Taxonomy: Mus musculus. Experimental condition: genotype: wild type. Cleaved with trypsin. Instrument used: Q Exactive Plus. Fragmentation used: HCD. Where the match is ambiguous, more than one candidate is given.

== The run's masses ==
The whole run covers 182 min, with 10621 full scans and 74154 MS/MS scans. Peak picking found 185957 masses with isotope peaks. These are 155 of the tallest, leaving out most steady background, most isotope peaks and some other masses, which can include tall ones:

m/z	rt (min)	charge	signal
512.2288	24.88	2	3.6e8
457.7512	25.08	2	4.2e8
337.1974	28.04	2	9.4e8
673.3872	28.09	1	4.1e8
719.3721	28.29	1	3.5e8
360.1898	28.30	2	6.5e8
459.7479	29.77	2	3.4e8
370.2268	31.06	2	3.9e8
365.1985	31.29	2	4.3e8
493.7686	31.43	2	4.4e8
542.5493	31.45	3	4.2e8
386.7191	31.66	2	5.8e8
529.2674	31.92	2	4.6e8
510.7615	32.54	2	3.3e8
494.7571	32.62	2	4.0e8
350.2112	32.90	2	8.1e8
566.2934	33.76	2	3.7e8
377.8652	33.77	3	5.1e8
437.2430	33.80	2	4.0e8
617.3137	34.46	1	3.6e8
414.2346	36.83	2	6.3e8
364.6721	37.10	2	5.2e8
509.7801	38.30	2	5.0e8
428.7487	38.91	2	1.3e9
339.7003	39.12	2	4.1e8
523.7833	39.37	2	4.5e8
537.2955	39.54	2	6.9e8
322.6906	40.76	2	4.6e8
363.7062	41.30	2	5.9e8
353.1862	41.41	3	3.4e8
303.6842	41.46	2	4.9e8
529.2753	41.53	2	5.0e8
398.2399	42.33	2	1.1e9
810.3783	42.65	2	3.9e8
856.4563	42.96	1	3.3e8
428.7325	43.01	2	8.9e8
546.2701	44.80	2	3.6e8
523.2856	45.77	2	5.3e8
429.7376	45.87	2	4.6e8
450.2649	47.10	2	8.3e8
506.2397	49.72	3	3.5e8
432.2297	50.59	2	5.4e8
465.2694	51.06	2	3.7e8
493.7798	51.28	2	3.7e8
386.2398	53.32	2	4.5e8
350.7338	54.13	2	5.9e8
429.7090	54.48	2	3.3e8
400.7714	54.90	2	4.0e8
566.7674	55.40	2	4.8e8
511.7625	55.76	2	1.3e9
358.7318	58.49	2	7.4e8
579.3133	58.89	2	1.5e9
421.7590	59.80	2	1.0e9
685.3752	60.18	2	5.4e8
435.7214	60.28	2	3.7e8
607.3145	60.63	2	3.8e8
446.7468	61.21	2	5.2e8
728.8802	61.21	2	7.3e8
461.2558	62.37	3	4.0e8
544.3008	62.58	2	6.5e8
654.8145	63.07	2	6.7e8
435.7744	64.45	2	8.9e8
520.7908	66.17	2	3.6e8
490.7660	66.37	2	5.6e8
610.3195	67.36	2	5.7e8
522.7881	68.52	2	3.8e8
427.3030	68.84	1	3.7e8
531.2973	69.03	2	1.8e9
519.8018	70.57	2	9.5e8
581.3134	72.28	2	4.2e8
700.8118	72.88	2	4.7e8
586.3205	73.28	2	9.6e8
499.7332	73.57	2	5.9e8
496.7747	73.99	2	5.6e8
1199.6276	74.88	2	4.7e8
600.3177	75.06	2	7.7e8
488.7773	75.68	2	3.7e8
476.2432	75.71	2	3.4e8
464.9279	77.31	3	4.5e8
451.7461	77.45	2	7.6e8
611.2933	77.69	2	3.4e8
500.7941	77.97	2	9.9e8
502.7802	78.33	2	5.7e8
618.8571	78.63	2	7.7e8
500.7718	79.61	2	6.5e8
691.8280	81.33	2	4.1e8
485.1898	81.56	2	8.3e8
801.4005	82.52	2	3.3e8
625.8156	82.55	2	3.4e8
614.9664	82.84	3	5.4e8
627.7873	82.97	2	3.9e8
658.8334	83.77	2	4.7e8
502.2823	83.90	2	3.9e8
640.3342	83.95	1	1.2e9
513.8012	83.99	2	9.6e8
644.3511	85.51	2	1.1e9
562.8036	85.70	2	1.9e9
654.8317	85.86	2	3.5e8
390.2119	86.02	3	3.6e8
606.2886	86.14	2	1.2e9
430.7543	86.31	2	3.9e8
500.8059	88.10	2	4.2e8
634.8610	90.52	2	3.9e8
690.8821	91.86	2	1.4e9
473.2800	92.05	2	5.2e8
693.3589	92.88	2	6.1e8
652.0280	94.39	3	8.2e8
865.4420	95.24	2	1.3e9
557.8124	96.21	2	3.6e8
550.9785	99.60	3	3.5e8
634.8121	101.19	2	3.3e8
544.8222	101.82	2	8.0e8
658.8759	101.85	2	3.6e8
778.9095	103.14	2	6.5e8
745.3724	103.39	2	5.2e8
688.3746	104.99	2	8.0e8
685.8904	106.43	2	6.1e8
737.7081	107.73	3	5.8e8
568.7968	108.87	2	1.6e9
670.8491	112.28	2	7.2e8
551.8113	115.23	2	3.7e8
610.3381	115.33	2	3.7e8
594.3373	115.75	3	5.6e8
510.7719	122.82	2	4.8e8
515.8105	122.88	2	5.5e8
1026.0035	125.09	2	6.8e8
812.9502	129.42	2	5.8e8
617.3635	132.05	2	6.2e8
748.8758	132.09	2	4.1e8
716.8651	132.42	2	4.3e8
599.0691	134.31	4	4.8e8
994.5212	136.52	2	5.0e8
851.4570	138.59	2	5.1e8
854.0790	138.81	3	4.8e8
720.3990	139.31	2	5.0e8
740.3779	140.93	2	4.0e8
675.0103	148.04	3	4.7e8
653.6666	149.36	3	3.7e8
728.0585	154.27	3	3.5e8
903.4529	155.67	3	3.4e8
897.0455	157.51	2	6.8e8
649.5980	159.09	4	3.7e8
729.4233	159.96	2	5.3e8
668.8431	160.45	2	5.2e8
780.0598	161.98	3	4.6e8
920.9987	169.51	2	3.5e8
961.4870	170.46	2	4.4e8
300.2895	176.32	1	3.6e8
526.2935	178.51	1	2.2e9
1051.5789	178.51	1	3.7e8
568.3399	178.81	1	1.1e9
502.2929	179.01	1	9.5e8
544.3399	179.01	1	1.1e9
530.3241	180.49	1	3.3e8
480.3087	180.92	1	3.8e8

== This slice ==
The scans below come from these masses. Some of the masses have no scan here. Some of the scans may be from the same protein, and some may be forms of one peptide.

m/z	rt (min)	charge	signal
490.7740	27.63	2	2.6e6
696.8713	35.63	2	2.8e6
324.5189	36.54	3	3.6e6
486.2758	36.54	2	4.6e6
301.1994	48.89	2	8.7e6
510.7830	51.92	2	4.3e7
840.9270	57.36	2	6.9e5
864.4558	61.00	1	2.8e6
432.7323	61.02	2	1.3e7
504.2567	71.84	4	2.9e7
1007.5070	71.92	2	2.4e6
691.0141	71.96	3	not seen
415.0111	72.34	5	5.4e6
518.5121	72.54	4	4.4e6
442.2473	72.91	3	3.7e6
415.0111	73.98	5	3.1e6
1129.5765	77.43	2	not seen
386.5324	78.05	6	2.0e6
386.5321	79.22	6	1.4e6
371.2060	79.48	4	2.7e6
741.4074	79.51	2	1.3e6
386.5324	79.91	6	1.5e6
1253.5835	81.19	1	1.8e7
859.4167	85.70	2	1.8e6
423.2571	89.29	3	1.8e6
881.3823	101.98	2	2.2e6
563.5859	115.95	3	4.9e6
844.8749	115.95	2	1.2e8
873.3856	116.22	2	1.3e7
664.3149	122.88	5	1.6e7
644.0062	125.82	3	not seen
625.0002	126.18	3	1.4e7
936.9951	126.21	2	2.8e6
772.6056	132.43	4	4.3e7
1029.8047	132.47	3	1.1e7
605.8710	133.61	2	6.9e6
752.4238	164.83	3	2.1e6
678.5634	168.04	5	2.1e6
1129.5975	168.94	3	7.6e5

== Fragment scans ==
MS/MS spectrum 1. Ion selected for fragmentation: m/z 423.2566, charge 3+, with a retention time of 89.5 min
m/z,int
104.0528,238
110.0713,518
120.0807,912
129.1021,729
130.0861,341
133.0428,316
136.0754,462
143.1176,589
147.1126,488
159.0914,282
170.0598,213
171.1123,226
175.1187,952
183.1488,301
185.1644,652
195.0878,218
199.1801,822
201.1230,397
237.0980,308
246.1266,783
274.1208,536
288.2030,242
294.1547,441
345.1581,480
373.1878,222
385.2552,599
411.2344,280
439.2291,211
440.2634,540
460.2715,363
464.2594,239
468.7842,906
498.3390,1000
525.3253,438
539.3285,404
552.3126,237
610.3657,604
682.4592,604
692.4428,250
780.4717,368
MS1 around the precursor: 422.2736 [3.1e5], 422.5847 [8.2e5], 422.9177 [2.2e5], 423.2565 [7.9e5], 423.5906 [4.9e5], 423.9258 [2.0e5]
Labelled peaks: 104.0528 = imm. M | 143.1176 = a1 | 171.1123 = b1 | 175.1187 = y1 | 288.2030 = y2 | 385.2552 = y3 | 498.3390 = y4 | 682.4592 = y6
Top hit: (+57.02)-LIGNMALLPLR [high, 90%]

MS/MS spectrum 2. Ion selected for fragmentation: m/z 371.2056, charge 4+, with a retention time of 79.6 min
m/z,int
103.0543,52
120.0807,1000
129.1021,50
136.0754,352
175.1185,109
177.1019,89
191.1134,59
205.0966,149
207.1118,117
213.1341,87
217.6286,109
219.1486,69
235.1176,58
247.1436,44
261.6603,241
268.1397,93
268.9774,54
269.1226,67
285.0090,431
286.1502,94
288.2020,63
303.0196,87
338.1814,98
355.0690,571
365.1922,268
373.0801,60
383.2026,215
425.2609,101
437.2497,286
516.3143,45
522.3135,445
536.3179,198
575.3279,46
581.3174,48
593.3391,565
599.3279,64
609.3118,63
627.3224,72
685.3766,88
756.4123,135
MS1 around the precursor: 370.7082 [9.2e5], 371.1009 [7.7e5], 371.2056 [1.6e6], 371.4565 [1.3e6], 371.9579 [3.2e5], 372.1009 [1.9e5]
Labelled peaks: 120.0807 = imm. F | 136.0754 = imm. Y | 175.1185 = y1 | 213.1341 = y3++ | 219.1486 = internal FV-CO | 235.1176 = internal PH | 247.1436 = internal FV | 261.6603 = y4++ | 268.1397 = b2-H2O | 269.1226 = b2-NH3 | 286.1502 = b2 | 288.2020 = y2 | 365.1922 = b3-H2O | 383.2026 = b3 | 425.2609 = y3 | 522.3135 = y4 | 599.3279 = a5 | 609.3118 = b5-H2O | 627.3224 = b5 | 685.3766 = y5 | 756.4123 = y6
Top hit: ERPPFVAYPHLR [very high, 99%]

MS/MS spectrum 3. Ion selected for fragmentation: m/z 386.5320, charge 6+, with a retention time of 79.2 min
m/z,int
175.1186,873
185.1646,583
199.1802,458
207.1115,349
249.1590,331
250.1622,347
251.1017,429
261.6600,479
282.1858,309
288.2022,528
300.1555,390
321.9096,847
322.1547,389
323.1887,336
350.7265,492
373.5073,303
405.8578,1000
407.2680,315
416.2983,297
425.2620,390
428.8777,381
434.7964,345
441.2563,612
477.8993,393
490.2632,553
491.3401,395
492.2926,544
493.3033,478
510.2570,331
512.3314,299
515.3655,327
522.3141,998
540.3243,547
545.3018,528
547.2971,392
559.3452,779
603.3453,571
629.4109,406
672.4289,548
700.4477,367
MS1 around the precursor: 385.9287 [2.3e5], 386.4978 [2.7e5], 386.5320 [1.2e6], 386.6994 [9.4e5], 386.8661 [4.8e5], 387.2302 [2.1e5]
Labelled peaks: 175.1186 = y1 | 261.6600 = y4++ | 288.2022 = y2 | 373.5073 = b8+++ | 405.8578 = b9+++ | 425.2620 = y3 | 522.3141 = y4
Top hit: SRHEEH(+57.02)ERPPFVAYPHLR [very low, 10%]; else SRH(+57.02)EEHERPPFVAYPHLR [very low, 10%]; else (+57.02)-SRHEEHERPPFVAYPHLR [very low, 5%]
Same sequence; the site is what is uncertain.

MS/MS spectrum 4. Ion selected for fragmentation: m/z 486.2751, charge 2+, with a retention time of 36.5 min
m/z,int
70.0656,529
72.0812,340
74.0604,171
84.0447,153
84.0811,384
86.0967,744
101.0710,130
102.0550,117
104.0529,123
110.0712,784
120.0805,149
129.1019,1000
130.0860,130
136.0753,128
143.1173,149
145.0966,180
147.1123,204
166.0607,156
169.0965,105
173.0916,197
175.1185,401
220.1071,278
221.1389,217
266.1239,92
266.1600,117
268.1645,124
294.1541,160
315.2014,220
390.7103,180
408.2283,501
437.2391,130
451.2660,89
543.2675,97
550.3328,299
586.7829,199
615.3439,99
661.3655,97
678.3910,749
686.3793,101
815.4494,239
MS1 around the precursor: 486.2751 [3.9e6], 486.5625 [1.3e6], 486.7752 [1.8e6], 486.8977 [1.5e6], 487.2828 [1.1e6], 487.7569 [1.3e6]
Labelled peaks: 72.0812 = imm. V | 84.0447 = imm. Q-NH3 | 86.0967 = imm. L/I | 101.0710 = imm. Q | 110.0712 = imm. H | 129.1019 = a1 | 136.0753 = imm. Y | 175.1185 = y1 | 266.1239 = internal HQ | 266.1600 = a2 | 294.1541 = b2 | 408.2283 = y6++ | 451.2660 = y3 | 550.3328 = y4 | 661.3655 = y5-NH3 | 678.3910 = y5 | 815.4494 = y6
Top hit: (+57.02)-VHQVLYR [high, 85%]

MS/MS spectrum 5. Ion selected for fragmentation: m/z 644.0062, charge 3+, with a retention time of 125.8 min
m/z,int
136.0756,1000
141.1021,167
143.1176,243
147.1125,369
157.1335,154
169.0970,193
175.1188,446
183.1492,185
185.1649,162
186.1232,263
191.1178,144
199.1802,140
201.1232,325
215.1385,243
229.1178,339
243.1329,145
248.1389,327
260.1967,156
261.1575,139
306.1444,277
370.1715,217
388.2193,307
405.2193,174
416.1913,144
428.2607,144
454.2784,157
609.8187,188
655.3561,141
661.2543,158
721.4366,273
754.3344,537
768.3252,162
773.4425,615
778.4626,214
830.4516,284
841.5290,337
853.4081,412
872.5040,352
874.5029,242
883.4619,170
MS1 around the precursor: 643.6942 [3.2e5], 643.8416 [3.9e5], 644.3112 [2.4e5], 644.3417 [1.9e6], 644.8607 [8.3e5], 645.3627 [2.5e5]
Labelled peaks: 147.1125 = y1 | 186.1232 = y2-H2O | 248.1389 = a2 | 416.1913 = b4-H2O | 454.2784 = y4 | 609.8187 = y12-H2O++ | 721.4366 = y7 | 883.4619 = b17-H2O++
Top hit: (+57.02)-AFTGFIVEADTPGIHIGK [very low, 35%]

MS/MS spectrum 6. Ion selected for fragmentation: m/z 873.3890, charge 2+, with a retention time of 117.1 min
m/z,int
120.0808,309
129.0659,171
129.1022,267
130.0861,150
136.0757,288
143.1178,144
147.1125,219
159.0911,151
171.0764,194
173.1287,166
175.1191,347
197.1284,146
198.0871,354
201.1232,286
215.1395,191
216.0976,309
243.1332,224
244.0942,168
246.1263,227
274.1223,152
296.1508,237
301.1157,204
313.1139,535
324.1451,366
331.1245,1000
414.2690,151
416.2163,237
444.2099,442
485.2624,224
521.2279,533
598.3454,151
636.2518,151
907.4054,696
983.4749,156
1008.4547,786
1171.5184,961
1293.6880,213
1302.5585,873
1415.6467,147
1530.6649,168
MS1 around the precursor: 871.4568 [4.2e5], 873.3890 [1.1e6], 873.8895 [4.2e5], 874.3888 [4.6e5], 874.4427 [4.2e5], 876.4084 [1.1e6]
Labelled peaks: 136.0757 = imm. Y | 159.0911 = imm. W | 175.1191 = y1 | 197.1284 = internal TL-H2O | 198.0871 = b2-H2O | 215.1395 = internal TL | 216.0976 = b2 | 313.1139 = b3-H2O | 331.1245 = b3 | 416.2163 = a4 | 444.2099 = b4 | 521.2279 = y3 | 636.2518 = y4 | 907.4054 = y7 | 1008.4547 = y8 | 1171.5184 = y9 | 1302.5585 = y10 | 1415.6467 = y11 | 1530.6649 = y12
Top hit: (+57.02)-GTDIMYTGTLDC(+57.02)WR [moderate, 70%]

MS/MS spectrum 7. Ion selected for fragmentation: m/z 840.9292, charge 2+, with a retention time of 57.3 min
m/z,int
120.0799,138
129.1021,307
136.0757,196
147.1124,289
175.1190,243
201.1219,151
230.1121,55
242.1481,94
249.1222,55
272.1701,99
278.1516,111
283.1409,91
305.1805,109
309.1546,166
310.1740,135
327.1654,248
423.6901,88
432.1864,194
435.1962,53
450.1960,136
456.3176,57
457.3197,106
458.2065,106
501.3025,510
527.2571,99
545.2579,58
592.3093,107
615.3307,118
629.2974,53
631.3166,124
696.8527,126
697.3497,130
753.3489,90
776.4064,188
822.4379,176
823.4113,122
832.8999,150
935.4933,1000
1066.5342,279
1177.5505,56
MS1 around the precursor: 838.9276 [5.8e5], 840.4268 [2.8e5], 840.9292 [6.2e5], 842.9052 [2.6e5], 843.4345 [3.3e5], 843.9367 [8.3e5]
Labelled peaks: 129.1021 = y1-H2O | 147.1124 = y1 | 201.1219 = b2 | 305.1805 = y3 | 309.1546 = internal PTQ-H2O | 327.1654 = internal PTQ | 435.1962 = internal PEAH | 458.2065 = internal PTQM | 501.3025 = y5 | 631.3166 = internal PEAHPV | 696.8527 = y13++ | 697.3497 = y13++ isotope | 935.4933 = y9 | 1066.5342 = y10
Top hit: LSSPTQMPEAHPVSAK picked at isotope +1 [high, 90%]

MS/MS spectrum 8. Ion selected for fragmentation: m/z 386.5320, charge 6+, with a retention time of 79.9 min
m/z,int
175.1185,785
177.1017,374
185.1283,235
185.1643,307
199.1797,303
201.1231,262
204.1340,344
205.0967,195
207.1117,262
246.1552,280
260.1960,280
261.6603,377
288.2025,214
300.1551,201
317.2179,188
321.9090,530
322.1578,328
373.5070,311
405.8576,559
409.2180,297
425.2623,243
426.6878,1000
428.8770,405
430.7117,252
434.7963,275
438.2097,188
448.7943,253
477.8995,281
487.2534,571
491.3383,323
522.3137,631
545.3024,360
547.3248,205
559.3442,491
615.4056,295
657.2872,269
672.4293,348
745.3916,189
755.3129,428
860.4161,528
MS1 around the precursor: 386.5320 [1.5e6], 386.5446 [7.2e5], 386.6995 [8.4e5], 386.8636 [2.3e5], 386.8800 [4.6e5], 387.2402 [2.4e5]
Labelled peaks: 175.1185 = y1 | 261.6603 = y4++ | 288.2025 = y2 | 373.5070 = b8+++ | 405.8576 = b9+++ | 425.2623 = y3 | 438.2097 = b10+++ | 522.3137 = y4
Top hit: SRH(+57.02)EEHERPPFVAYPHLR [very low, 15%]; else SRHEEH(+57.02)ERPPFVAYPHLR [very low, 15%]
Same sequence; the site is what is uncertain.

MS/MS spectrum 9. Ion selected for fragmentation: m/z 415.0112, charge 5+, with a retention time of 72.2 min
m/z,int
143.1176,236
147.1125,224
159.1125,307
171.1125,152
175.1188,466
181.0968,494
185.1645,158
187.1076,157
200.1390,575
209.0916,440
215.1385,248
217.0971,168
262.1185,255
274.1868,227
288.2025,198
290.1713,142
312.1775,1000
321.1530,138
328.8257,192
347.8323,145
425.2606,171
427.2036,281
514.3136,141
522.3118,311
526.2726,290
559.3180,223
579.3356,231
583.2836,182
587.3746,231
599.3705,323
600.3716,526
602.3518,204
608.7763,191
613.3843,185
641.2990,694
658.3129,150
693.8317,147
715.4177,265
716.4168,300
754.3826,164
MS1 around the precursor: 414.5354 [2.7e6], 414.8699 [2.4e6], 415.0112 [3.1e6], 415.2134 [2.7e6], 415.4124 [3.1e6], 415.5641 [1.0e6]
Labelled peaks: 175.1188 = y1 | 288.2025 = y2 | 425.2606 = y3 | 522.3118 = y4 | 608.7763 = b9++ | 658.3129 = b10++ | 693.8317 = b11++
Top hit: HEEH(+57.02)ERPPFVAYPHLR [very low, 15%]; else H(+57.02)EEHERPPFVAYPHLR [very low, 15%]; else (+57.02)-HEEHERPPFVAYPHLR [very low, 5%]
Same sequence; the site is what is uncertain.

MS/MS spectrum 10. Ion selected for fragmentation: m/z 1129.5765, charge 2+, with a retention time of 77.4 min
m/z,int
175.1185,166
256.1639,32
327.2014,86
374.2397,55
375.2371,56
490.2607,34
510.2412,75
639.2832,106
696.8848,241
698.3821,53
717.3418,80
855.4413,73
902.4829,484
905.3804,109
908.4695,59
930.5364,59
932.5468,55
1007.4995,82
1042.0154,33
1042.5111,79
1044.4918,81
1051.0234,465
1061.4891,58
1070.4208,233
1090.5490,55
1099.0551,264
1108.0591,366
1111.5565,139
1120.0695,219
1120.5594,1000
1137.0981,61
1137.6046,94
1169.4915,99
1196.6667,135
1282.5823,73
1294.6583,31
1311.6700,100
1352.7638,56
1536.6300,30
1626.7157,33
Labelled peaks: 175.1185 = y1 | 510.2412 = b4 | 639.2832 = b5 | 905.3804 = b7 | 1007.4995 = y16++ | 1042.0154 = b17++ | 1042.5111 = b17++ isotope | 1061.4891 = b8 | 1120.0695 = precursor-H2O++ | 1120.5594 = precursor-NH3++ | 1196.6667 = y10 | 1352.7638 = y11
Top hit: SRHEEHERPPFVAYPHLR picked at isotope +1 [high, 90%]

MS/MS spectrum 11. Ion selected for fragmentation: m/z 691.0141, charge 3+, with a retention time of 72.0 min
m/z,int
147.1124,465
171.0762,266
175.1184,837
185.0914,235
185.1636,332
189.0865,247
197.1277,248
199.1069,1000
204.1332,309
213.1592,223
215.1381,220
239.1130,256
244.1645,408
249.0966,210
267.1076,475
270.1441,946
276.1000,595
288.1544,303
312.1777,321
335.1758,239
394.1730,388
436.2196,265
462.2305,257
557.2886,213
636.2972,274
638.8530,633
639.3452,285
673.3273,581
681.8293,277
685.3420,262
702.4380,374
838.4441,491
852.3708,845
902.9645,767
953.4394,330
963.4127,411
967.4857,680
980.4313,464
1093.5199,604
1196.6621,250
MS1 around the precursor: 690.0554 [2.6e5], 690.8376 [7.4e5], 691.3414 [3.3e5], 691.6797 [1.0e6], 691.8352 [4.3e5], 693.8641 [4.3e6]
Labelled peaks: 175.1184 = y1 | 239.1130 = a2 | 249.0966 = b2-H2O | 267.1076 = b2 | 685.3420 = precursor-NH3+++ | 838.4441 = y13++ | 902.9645 = y14++ | 967.4857 = y15++ | 1196.6621 = y10
Top hit: HEEH(+57.02)ERPPFVAYPHLR [very low, 30%]; else HEEHERPPFVAYPH(+57.02)LR [very low, 5%]
Same sequence; the site is what is uncertain.

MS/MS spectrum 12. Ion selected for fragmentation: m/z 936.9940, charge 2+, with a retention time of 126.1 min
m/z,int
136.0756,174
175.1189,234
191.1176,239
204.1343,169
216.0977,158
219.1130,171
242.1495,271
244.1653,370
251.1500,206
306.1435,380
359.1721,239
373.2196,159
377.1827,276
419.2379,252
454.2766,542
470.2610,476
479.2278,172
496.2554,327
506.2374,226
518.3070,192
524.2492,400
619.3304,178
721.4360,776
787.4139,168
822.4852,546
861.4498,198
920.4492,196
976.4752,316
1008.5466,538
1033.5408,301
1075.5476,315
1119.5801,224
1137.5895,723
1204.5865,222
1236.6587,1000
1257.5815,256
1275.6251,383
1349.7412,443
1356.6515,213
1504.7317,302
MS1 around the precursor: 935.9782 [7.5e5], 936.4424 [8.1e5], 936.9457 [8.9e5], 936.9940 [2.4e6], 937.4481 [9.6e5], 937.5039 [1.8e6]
Labelled peaks: 191.1176 = a2 | 204.1343 = y2 | 219.1130 = b2 | 251.1500 = internal IH | 306.1435 = internal FTG | 359.1721 = b4-H2O | 377.1827 = b4 | 454.2766 = y4 | 496.2554 = a5 | 506.2374 = b5-H2O | 518.3070 = internal PGIHI | 524.2492 = b5 | 619.3304 = b6-H2O | 721.4360 = y7 | 822.4852 = y8 | 1008.5466 = y10 | 1119.5801 = y11-H2O | 1137.5895 = y11 | 1236.6587 = y12 | 1349.7412 = y13
Top hit: AFTGFIVEADTPGIHIGK [very high, 99%]

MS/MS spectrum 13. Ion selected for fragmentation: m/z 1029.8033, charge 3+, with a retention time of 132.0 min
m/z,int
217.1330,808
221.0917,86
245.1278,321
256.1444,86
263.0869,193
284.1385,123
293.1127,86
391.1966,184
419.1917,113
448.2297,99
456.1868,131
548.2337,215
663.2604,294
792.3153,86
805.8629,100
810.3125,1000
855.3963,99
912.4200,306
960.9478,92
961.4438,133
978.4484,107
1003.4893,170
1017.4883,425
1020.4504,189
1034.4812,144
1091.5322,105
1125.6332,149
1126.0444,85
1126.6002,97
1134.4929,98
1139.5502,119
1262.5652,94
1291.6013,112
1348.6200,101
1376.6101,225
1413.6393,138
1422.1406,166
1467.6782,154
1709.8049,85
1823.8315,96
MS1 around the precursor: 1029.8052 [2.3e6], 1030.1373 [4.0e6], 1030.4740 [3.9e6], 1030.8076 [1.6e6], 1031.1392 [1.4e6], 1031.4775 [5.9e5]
Labelled peaks: 217.1330 = a2 | 221.0917 = internal GY | 245.1278 = b2 | 256.1444 = internal PW-CO | 263.0869 = y2 | 284.1385 = internal PW | 293.1127 = internal YE | 419.1917 = internal PTGY | 448.2297 = internal NPHV | 456.1868 = internal PWGD | 548.2337 = internal PTGYE | 663.2604 = internal PTGYED | 810.3125 = y7 | 1020.4504 = y9 | 1034.4812 = b18++ | 1134.4929 = y10 | 1139.5502 = b20++ | 1413.6393 = y25-NH3++ | 1422.1406 = y25++ | 1467.6782 = y13
Top hit: PFPWGDGNHTLFHNPHVNPLPTGYEDE [high, 90%]

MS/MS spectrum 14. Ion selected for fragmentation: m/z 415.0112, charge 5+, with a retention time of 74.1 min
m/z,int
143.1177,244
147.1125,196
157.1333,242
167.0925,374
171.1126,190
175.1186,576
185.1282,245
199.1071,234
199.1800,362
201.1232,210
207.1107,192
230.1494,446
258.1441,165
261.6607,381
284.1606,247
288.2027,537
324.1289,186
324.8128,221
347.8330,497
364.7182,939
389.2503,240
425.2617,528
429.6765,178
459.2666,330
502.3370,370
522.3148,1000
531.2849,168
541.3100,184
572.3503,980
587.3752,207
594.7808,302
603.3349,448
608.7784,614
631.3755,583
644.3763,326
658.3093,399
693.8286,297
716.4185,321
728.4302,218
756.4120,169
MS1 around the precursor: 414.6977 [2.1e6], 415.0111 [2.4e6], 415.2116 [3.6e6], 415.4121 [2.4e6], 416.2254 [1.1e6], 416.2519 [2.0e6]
Labelled peaks: 167.0925 = a1 | 175.1186 = y1 | 261.6607 = y4++ | 288.2027 = y2 | 324.1289 = b2 | 324.8128 = b7+++ | 425.2617 = y3 | 429.6765 = b6-NH3++ | 522.3148 = y4 | 608.7784 = b9++ | 658.3093 = b10++ | 693.8286 = b11++ | 756.4120 = y6
Top hit: (+57.02)-HEEHERPPFVAYPHLR [low, 40%]; else H(+57.02)EEHERPPFVAYPHLR [very low, 25%]
Same sequence; the site is what is uncertain.

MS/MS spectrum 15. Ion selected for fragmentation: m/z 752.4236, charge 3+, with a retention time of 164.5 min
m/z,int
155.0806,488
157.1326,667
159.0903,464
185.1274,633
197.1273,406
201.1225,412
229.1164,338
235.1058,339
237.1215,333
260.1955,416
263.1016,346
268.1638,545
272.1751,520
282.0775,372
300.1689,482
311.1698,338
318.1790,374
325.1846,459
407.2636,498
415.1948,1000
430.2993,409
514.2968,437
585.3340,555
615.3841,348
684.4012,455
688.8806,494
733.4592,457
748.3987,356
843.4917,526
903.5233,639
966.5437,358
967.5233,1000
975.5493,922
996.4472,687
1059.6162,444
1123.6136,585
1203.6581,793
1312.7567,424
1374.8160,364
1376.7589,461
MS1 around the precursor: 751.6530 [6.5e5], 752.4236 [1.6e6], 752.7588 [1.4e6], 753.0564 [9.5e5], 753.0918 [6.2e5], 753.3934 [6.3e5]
Labelled peaks: 157.1326 = a2 | 185.1274 = b2 | 260.1955 = y2 | 268.1638 = b3-H2O | 311.1698 = internal PGVG | 318.1790 = internal FVA | 407.2636 = y3 | 688.8806 = y13++ | 733.4592 = y6 | 748.3987 = b7-H2O | 903.5233 = y8-CH4SO | 967.5233 = y8 | 1059.6162 = y10-CH4SO | 1123.6136 = y10 | 1312.7567 = y13-CH4SO | 1376.7589 = y13
Top hit: ALTYFVALPGVGVSM(+15.99)LNVFLK [high, 90%]

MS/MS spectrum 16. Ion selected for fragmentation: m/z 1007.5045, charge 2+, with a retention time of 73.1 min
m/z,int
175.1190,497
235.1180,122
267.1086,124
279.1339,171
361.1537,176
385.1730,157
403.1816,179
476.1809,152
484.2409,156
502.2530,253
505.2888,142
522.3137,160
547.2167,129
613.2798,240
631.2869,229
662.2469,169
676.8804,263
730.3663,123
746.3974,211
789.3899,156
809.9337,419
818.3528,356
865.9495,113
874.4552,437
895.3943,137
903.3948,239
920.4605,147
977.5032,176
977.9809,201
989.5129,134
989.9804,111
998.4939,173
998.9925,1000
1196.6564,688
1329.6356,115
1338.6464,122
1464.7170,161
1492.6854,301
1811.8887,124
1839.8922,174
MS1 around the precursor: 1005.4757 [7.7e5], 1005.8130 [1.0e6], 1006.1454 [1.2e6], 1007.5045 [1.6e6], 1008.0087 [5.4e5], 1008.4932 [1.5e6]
Relative to scan 2, the neutral mass is about 532.20 Da heavier. The peaks in common include scan 2's y1 and y4. Moved by the same mass: that scan's b2 to 818.3528 (b6 here).
Labelled peaks: 175.1190 = y1 | 235.1180 = internal PH | 267.1086 = b2 | 505.2888 = y4-NH3 | 522.3137 = y4 | 662.2469 = b5 | 676.8804 = y11++ | 809.9337 = y13++ | 818.3528 = b6 | 865.9495 = y14-NH3++ | 874.4552 = y14++ | 998.4939 = precursor-H2O++ | 998.9925 = precursor-NH3++ | 1196.6564 = y10 | 1329.6356 = b11 | 1492.6854 = b12 | 1811.8887 = a15 | 1839.8922 = b15
Top hit: HEEHERPPFVAYPHLR [high, 90%]

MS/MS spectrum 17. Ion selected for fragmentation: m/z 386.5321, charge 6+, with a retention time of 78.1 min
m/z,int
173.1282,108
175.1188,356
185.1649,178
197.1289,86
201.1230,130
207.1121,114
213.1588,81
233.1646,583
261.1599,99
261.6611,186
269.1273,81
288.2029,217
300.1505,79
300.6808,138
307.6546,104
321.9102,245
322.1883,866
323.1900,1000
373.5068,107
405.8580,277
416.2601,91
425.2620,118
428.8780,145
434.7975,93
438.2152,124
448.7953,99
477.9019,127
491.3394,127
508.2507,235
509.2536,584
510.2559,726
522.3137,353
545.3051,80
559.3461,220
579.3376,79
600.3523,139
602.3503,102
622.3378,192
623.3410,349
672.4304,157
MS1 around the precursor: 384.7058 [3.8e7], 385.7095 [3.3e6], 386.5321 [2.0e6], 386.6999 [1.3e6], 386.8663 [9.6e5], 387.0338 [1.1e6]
Labelled peaks: 175.1188 = y1 | 261.6611 = y4++ | 288.2029 = y2 | 373.5068 = b8+++ | 405.8580 = b9+++ | 425.2620 = y3 | 522.3137 = y4
Top hit: SRH(+57.02)EEHERPPFVAYPHLR [very low, 20%]; else (+57.02)-SRHEEHERPPFVAYPHLR [very low, 5%]; else SRHEEH(+57.02)ERPPFVAYPHLR [very low, 5%]
Same sequence; the site is what is uncertain.

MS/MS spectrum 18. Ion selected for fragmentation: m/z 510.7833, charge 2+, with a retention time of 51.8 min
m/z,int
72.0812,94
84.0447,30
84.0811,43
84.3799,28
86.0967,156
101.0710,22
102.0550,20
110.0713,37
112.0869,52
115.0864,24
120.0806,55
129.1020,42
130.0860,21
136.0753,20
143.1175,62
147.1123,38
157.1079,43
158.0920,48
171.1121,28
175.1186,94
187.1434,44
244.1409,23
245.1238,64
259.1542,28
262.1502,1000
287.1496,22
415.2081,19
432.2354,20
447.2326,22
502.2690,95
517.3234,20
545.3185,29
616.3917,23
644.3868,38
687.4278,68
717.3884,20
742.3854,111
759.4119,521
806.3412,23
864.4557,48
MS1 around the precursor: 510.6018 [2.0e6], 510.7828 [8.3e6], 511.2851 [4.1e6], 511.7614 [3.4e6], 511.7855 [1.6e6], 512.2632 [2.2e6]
Labelled peaks: 72.0812 = imm. V | 84.0447 = imm. Q-NH3 | 86.0967 = imm. L/I | 101.0710 = imm. Q | 112.0869 = imm. R-NH3 | 120.0806 = imm. F | 157.1079 = y1-H2O | 158.0920 = y1-NH3 | 175.1186 = y1 | 244.1409 = y2-H2O | 245.1238 = y2-NH3 | 262.1502 = y2 | 287.1496 = b2-NH3 | 415.2081 = b3-NH3 | 432.2354 = b3 | 502.2690 = precursor-NH3++ | 517.3234 = a4 | 545.3185 = b4 | 616.3917 = a5 | 644.3868 = b5 | 717.3884 = y6 | 742.3854 = b6-NH3 | 759.4119 = b6 | 864.4557 = y7
Top hit: RFQLVDSR [very high, 99%]

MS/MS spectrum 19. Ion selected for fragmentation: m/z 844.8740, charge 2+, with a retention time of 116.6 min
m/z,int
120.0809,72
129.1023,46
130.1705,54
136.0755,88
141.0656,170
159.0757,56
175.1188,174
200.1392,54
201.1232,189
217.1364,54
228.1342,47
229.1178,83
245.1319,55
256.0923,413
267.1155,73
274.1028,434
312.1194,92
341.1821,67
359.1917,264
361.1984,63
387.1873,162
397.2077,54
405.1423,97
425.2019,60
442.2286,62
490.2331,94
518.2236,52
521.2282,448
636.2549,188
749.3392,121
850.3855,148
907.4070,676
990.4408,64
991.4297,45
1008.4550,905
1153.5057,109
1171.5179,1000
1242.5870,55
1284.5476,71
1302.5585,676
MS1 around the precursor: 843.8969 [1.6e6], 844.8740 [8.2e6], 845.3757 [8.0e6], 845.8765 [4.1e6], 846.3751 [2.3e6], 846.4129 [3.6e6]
Labelled peaks: 136.0755 = imm. Y | 141.0656 = b2-H2O | 159.0757 = b2 | 175.1188 = y1 | 201.1232 = internal DI-CO | 217.1364 = internal IM-CO | 229.1178 = internal DI | 245.1319 = internal IM | 256.0923 = b3-H2O | 274.1028 = b3 | 359.1917 = a4 | 361.1984 = y2 | 387.1873 = b4 | 490.2331 = a5 | 518.2236 = b5 | 521.2282 = y3 | 636.2549 = y4 | 749.3392 = y5 | 850.3855 = y6 | 907.4070 = y7 | 990.4408 = y8-H2O | 991.4297 = y8-NH3 | 1008.4550 = y8 | 1153.5057 = y9-H2O | 1171.5179 = y9 | 1284.5476 = y10-H2O | 1302.5585 = y10
Top hit: GTDIMYTGTLDC(+57.02)WR [very high, 99%]

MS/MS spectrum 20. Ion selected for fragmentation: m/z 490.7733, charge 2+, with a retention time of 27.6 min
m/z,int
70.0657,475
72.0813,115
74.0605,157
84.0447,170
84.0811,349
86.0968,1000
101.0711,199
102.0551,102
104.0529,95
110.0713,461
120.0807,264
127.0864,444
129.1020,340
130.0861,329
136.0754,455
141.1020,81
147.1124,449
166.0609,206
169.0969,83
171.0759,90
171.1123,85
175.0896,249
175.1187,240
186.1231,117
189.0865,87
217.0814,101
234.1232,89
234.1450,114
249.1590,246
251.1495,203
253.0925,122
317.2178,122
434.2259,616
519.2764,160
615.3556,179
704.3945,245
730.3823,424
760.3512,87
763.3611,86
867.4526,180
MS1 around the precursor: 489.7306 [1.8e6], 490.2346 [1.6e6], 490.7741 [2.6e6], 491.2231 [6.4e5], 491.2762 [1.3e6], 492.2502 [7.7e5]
Labelled peaks: 84.0811 = imm. K-NH3 | 86.0968 = imm. L/I | 129.1020 = y1-H2O | 130.0861 = y1-NH3 | 136.0754 = imm. Y | 147.1124 = y1 | 249.1590 = a2 | 317.2178 = y3 | 434.2259 = y7++ | 519.2764 = y5 | 704.3945 = y6 | 867.4526 = y7
Top hit: IYK(+57.02)SDGIK [moderate, 75%]

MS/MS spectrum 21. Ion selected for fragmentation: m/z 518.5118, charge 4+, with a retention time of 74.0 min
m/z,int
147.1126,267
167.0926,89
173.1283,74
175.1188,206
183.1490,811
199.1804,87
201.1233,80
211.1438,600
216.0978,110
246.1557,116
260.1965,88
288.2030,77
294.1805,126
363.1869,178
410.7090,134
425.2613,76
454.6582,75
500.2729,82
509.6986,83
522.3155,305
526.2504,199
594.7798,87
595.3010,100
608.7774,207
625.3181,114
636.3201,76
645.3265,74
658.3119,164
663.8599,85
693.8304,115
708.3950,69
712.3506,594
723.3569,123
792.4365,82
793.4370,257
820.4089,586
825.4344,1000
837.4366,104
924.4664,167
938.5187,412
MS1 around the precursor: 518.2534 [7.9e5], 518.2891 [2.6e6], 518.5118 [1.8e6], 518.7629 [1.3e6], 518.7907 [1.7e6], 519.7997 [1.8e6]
Labelled peaks: 175.1188 = y1 | 288.2030 = y2 | 425.2613 = y3 | 522.3155 = y4 | 608.7774 = b9++ | 645.3265 = y15+++ | 658.3119 = b10++ | 693.8304 = b11++
Top hit: HEEH(+57.02)ERPPFVAYPHLR [very low, 15%]; else H(+57.02)EEHERPPFVAYPHLR [very low, 15%]
Same sequence; the site is what is uncertain.

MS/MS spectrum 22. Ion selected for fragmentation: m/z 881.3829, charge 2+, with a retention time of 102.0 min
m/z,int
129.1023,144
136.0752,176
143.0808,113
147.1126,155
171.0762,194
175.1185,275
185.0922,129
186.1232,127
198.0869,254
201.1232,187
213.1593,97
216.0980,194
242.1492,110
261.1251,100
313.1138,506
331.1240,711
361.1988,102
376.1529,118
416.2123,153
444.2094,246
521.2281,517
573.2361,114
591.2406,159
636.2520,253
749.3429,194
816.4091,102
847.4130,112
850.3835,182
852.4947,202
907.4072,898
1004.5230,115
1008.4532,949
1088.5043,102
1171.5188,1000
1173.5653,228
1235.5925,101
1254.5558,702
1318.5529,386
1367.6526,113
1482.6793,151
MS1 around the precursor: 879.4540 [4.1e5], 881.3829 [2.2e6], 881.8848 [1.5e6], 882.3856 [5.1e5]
Against scan 19, this peptide measures about 73.02 Da heavier. Recurring here: that scan's y2, y3, y4, y5, y6, y7, y8 and y9. Shifted by that mass: scan 19's b5 to 591.2406.
Labelled peaks: 136.0752 = imm. Y | 175.1185 = y1 | 198.0869 = b2-H2O | 216.0980 = b2 | 261.1251 = internal IM(+15.99) | 313.1138 = b3-H2O | 331.1240 = b3 | 361.1988 = y2 | 376.1529 = internal DIM(+15.99) | 416.2123 = a4 | 444.2094 = b4 | 521.2281 = y3 | 573.2361 = b5-H2O | 591.2406 = b5 | 636.2520 = y4 | 749.3429 = y5 | 850.3835 = y6 | 907.4072 = y7 | 1008.4532 = y8 | 1171.5188 = y9 | 1254.5558 = y10-CH4SO | 1318.5529 = y10
Top hit: (+57.02)-GTDIM(+15.99)YTGTLDC(+57.02)WR [moderate, 70%]

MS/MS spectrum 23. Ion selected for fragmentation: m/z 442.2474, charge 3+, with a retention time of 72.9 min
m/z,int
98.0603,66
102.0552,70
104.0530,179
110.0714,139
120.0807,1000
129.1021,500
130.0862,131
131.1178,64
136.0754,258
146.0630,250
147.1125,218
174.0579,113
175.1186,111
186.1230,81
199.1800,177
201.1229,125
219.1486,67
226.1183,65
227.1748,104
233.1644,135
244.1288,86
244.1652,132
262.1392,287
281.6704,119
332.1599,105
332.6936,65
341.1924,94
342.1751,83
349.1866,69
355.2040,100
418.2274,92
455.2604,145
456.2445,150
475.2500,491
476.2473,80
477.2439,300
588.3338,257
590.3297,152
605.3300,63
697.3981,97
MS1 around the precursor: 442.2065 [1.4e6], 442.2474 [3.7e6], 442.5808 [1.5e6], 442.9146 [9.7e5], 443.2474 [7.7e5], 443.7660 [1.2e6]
Labelled peaks: 120.0807 = imm. F | 129.1021 = y1-H2O | 130.0862 = y1-NH3 | 136.0754 = imm. Y | 147.1125 = y1 | 244.1288 = y2-H2O | 262.1392 = y2 | 332.1599 = b2-NH3 | 349.1866 = b2 | 418.2274 = y4 | 475.2500 = y5 | 477.2439 = b3 | 588.3338 = y6 | 590.3297 = b4
Top hit: (+57.02)-YKQIFLGGVDK [low, 60%]; else YK(+57.02)QIFLGGVDK [very low, 15%]
Same sequence; the site is what is uncertain.

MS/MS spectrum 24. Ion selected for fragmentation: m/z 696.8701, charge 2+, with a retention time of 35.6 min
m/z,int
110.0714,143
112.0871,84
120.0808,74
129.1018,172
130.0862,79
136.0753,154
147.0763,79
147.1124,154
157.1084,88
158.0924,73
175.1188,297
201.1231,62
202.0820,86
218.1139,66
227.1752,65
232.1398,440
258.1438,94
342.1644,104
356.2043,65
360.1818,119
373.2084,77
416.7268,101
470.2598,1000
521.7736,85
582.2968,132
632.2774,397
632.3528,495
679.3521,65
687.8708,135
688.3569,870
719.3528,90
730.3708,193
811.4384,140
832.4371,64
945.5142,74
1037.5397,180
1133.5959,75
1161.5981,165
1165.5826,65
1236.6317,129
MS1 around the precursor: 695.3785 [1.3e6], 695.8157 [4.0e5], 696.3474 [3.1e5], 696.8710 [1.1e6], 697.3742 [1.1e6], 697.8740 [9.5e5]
Labelled peaks: 110.0714 = imm. H | 112.0871 = imm. R-NH3 | 157.1084 = y1-H2O | 158.0924 = y1-NH3 | 175.1188 = y1 | 201.1231 = internal IS | 227.1752 = internal II | 232.1398 = y2 | 356.2043 = b3 | 360.1818 = b6++ | 416.7268 = b7++ | 582.2968 = b5 | 687.8708 = precursor-H2O++ | 688.3569 = precursor-NH3++ | 719.3528 = b6 | 811.4384 = y7 | 832.4371 = b7 | 945.5142 = b8 | 1037.5397 = y9 | 1133.5959 = a10 | 1161.5981 = b10 | 1165.5826 = y10 | 1236.6317 = y11
Top hit: RAQPEHIISEGR [very high, 99%]

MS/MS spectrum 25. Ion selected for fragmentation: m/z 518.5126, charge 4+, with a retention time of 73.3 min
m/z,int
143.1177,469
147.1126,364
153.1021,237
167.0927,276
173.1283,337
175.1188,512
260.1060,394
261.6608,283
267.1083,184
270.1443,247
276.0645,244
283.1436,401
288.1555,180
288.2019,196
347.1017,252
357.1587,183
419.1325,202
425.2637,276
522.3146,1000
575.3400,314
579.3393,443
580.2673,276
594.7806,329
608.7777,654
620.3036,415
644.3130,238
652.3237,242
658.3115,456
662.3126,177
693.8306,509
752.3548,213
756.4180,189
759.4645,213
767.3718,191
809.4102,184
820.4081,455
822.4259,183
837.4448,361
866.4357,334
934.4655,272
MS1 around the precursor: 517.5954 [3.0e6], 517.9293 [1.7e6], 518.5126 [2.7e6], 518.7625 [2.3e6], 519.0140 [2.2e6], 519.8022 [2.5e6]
Labelled peaks: none
Top hit: unknown

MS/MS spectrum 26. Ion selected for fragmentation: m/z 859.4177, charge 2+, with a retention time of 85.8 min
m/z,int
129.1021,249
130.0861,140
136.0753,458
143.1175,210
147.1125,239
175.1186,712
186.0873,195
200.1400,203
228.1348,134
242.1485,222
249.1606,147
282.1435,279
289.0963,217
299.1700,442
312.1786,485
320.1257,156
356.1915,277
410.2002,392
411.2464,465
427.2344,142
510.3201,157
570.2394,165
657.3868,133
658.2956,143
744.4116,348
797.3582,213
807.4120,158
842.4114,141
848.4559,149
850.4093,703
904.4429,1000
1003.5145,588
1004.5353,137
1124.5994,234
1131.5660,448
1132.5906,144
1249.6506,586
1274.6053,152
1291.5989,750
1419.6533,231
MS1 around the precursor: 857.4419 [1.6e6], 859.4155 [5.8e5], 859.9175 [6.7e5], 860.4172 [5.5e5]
Labelled peaks: 175.1186 = y1 | 186.0873 = b2 | 200.1400 = internal QV-CO | 228.1348 = internal QV | 242.1485 = internal LQ | 282.1435 = b3-NH3 | 289.0963 = internal QC(+57.02) | 299.1700 = b3 | 312.1786 = y2 | 410.2002 = b4-NH3 | 411.2464 = y3 | 427.2344 = b4 | 510.3201 = y4 | 570.2394 = b5-NH3 | 657.3868 = y5 | 744.4116 = y6 | 797.3582 = b7-NH3 | 850.4093 = precursor-H2O++ | 904.4429 = y7 | 1003.5145 = y8 | 1131.5660 = y9 | 1291.5989 = y10 | 1419.6533 = y11
Top hit: QGLQC(+57.02)QVC(+57.02)SFVVHR [very high, 99%]

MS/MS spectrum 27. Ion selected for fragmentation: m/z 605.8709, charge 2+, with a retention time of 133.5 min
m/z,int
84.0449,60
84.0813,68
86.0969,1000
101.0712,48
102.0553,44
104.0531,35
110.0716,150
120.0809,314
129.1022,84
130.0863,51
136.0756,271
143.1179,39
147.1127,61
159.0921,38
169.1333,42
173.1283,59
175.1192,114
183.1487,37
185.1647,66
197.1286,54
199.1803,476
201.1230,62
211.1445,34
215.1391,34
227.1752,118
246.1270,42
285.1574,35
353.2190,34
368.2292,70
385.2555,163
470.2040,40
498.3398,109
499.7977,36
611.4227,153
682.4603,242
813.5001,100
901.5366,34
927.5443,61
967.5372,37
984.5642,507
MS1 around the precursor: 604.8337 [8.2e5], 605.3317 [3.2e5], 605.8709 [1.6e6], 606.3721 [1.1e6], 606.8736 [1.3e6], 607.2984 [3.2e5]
Compared with scan 1, the neutral mass is about 57.02 Da lighter. The peaks in common include scan 1's y1, y3, y4 and y6.
Labelled peaks: 86.0969 = imm. L/I | 104.0531 = imm. M | 175.1192 = y1 | 183.1487 = internal LP-CO | 199.1803 = a2 | 211.1445 = internal LP | 227.1752 = b2 | 285.1574 = internal IGN | 368.2292 = y3-NH3 | 385.2555 = y3 | 498.3398 = y4 | 611.4227 = y5 | 682.4603 = y6 | 813.5001 = y7 | 927.5443 = y8 | 967.5372 = y9-NH3 | 984.5642 = y9
Top hit: LIGNMALLPLR [very high, 99%]

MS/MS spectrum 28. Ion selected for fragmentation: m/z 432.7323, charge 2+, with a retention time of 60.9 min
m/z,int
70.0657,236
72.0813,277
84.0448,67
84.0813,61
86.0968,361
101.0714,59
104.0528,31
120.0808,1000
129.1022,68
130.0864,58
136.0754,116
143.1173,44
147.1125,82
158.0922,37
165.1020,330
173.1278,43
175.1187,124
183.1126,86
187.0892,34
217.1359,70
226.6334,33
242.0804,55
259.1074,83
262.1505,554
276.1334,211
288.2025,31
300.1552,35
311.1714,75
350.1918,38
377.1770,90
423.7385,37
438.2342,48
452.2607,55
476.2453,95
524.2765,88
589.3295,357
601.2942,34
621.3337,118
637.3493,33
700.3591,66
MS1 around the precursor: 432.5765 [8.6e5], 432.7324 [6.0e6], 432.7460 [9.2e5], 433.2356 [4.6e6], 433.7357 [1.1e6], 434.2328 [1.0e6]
Relative to scan 18, the neutral mass is about 156.10 Da lighter. Shared peaks include that scan's y1 and y2. Shifted by that mass: scan 18's b3 to 276.1334 (b2 here).
Labelled peaks: 72.0813 = imm. V | 84.0448 = imm. Q-NH3 | 86.0968 = imm. L/I | 101.0714 = imm. Q | 120.0808 = imm. F | 158.0922 = y1-NH3 | 175.1187 = y1 | 259.1074 = b2-NH3 | 262.1505 = y2 | 276.1334 = b2 | 350.1918 = y6-H2O++ | 377.1770 = y3 | 476.2453 = y4 | 589.3295 = y5 | 700.3591 = y6-NH3
Top hit: FQLVDSR [very high, 99%]

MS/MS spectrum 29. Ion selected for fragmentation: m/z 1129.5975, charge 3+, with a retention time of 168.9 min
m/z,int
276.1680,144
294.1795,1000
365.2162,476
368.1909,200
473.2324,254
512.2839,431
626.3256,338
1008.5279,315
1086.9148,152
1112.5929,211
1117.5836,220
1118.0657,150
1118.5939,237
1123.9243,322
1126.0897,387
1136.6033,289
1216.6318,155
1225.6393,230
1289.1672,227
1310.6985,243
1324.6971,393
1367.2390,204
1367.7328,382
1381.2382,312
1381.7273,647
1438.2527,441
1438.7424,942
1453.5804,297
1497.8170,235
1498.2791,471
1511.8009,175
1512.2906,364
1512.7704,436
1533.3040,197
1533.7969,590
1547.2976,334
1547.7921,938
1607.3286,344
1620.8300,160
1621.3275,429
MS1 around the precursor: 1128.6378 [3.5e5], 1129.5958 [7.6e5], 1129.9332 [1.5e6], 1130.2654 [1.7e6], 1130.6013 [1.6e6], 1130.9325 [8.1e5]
Labelled peaks: 276.1680 = y2-H2O | 294.1795 = y2 | 365.2162 = y3 | 512.2839 = y4 | 626.3256 = y5 | 1118.5939 = y10-H2O | 1123.9243 = precursor-NH3+++ | 1126.0897 = b19++ | 1136.6033 = y10 | 1216.6318 = b21-NH3++ | 1289.1672 = b22++ | 1438.2527 = b25++ | 1438.7424 = b25++ isotope | 1547.2976 = b27++ | 1547.7921 = b27++ isotope | 1620.8300 = b28++ | 1621.3275 = b28++ isotope
Top hit: EQGVLSFWRGNLANVIRYFPTQALNFAFK [high, 90%]

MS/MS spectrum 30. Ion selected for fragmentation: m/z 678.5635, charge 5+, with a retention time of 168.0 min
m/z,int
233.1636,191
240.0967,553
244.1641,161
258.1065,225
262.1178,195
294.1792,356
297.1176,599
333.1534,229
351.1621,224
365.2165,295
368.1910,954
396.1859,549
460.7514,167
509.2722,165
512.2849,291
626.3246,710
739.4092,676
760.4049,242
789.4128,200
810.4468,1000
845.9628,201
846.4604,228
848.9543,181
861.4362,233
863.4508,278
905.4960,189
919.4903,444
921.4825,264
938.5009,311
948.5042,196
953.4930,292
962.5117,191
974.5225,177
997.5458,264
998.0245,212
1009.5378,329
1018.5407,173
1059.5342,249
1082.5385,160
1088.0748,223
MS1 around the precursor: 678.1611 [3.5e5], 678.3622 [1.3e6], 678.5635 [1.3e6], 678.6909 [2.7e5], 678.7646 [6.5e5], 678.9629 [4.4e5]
Labelled peaks: 240.0967 = b2-H2O | 258.1065 = b2 | 262.1178 = internal NF | 294.1792 = y2 | 297.1176 = b3-H2O | 333.1534 = internal NFA | 365.2165 = y3 | 396.1859 = b4-H2O | 509.2722 = b5-H2O | 512.2849 = y4 | 626.3246 = y5 | 739.4092 = y6 | 810.4468 = y7 | 921.4825 = y8-NH3 | 938.5009 = y8 | 962.5117 = b17-NH3++
Top hit: EQGVLSFWRGNLANVIRYFPTQALNFAFK picked at isotope +2 [high, 85%]

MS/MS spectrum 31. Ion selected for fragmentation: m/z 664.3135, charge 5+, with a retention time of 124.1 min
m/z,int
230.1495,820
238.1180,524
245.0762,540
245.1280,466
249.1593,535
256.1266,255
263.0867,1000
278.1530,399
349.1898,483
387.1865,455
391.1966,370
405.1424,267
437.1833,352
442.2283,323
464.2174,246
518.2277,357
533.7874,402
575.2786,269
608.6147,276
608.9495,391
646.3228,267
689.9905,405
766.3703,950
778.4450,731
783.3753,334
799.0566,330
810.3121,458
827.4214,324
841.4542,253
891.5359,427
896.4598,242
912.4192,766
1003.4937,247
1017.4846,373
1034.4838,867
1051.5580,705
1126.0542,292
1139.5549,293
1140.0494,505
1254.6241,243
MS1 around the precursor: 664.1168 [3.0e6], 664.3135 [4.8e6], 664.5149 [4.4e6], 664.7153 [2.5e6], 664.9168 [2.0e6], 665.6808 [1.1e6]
Labelled peaks: 230.1495 = b2 | 245.0762 = y2-H2O | 263.0867 = y2 | 766.3703 = b20+++ | 810.3121 = y7 | 912.4192 = b8-NH3 | 1140.0494 = b20-H2O++
Top hit: TKPFPWGDGNHTLFHNPHVNPLPTGYEDE picked at isotope +1 [very low, 15%]; else TKPFPWGDGNHTLFHNPHVN(+0.98)PLPTGYEDE [very low, 15%]; else TKPFPWGDGNHTLFHN(+0.98)PHVNPLPTGYEDE [very low, 10%]; else TKPFPWGDGN(+0.98)HTLFHNPHVNPLPTGYEDE [very low, 10%]

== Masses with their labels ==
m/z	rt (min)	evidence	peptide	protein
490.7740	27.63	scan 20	IYK(+57.02)SDGIK (uncertain)	Slc25a5, if the peptide is right
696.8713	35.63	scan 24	RAQPEHIISEGR	Mpst
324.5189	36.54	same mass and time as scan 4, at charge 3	(+57.02)-VHQVLYR	Tst
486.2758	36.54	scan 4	(+57.02)-VHQVLYR	Tst
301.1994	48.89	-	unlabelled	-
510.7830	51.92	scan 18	RFQLVDSR	Tst
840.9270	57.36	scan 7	LSSPTQMPEAHPVSAK picked at isotope +1	Pnpla8
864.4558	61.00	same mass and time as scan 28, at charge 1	FQLVDSR	Tst
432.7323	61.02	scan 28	FQLVDSR	Tst
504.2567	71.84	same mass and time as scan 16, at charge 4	HEEHERPPFVAYPHLR	Cox6a1
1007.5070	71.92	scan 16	HEEHERPPFVAYPHLR	Cox6a1
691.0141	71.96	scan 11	HEEH(+57.02)ERPPFVAYPHLR (only a guess)	Cox6a1, if the peptide is right
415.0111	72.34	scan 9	HEEH(+57.02)ERPPFVAYPHLR (only a guess)	Cox6a1, if the peptide is right
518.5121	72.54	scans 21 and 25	HEEH(+57.02)ERPPFVAYPHLR (only a guess)	Cox6a1, if the peptide is right
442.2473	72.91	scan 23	(+57.02)-YKQIFLGGVDK (uncertain)	Slc25a5, if the peptide is right
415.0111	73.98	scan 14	(+57.02)-HEEHERPPFVAYPHLR (only a guess)	Cox6a1, if the peptide is right
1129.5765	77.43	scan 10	SRHEEHERPPFVAYPHLR picked at isotope +1	Cox6a1
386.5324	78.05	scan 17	SRH(+57.02)EEHERPPFVAYPHLR (only a guess)	Cox6a1, if the peptide is right
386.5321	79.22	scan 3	SRHEEH(+57.02)ERPPFVAYPHLR (only a guess)	Cox6a1, if the peptide is right
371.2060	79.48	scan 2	ERPPFVAYPHLR	Cox6a1
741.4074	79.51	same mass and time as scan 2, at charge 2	ERPPFVAYPHLR	Cox6a1
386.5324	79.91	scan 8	SRH(+57.02)EEHERPPFVAYPHLR (only a guess)	Cox6a1, if the peptide is right
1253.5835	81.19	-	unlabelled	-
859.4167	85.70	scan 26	QGLQC(+57.02)QVC(+57.02)SFVVHR	Prkcg
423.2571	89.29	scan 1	(+57.02)-LIGNMALLPLR	Arpc3
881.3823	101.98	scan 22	(+57.02)-GTDIM(+15.99)YTGTLDC(+57.02)WR (uncertain)	Slc25a5, if the peptide is right
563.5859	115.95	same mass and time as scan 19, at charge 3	GTDIMYTGTLDC(+57.02)WR	Slc25a5
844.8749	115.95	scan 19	GTDIMYTGTLDC(+57.02)WR	Slc25a5
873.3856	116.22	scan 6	(+57.02)-GTDIMYTGTLDC(+57.02)WR (uncertain)	Slc25a5, if the peptide is right
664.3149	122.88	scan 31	TKPFPWGDGNHTLFHNPHVNPLPTGYEDE picked at isotope +1 (only a guess)	Cox6a1, if the peptide is right
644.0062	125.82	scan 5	(+57.02)-AFTGFIVEADTPGIHIGK (only a guess)	Acadm, if the peptide is right
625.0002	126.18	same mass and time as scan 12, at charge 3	AFTGFIVEADTPGIHIGK	Acadm
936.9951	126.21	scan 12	AFTGFIVEADTPGIHIGK	Acadm
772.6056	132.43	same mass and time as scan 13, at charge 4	PFPWGDGNHTLFHNPHVNPLPTGYEDE	Cox6a1
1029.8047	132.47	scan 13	PFPWGDGNHTLFHNPHVNPLPTGYEDE	Cox6a1
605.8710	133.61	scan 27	LIGNMALLPLR	Arpc3
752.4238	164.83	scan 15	ALTYFVALPGVGVSM(+15.99)LNVFLK	Cox6a1
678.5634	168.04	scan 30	EQGVLSFWRGNLANVIRYFPTQALNFAFK picked at isotope +2	Slc25a5
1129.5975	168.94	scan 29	EQGVLSFWRGNLANVIRYFPTQALNFAFK	Slc25a5

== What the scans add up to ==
- Scans 2, 10, 13, 15 and 16: 5 peptides of Cytochrome c oxidase subunit 6A1, mitochondrial (Cox6a1, P43024). These scans cover residues 42-80 and 85-111 of its 111 residues. Scans 3, 8, 9, 11, 14, 17, 21 and 31 may belong here too.
- Scans 4, 18 and 28: 3 peptides of Thiosulfate sulfurtransferase (Tst, P52196). These scans cover residues 2-8 and 176-183 of its 297 residues.
- Scans 19, 29 and 30: 2 peptides of ADP/ATP translocase 2 (Slc25a5, P51881). These scans cover residues 64-92 and 246-259 of its 298 residues. Scans 6, 20, 22 and 23 may belong here too.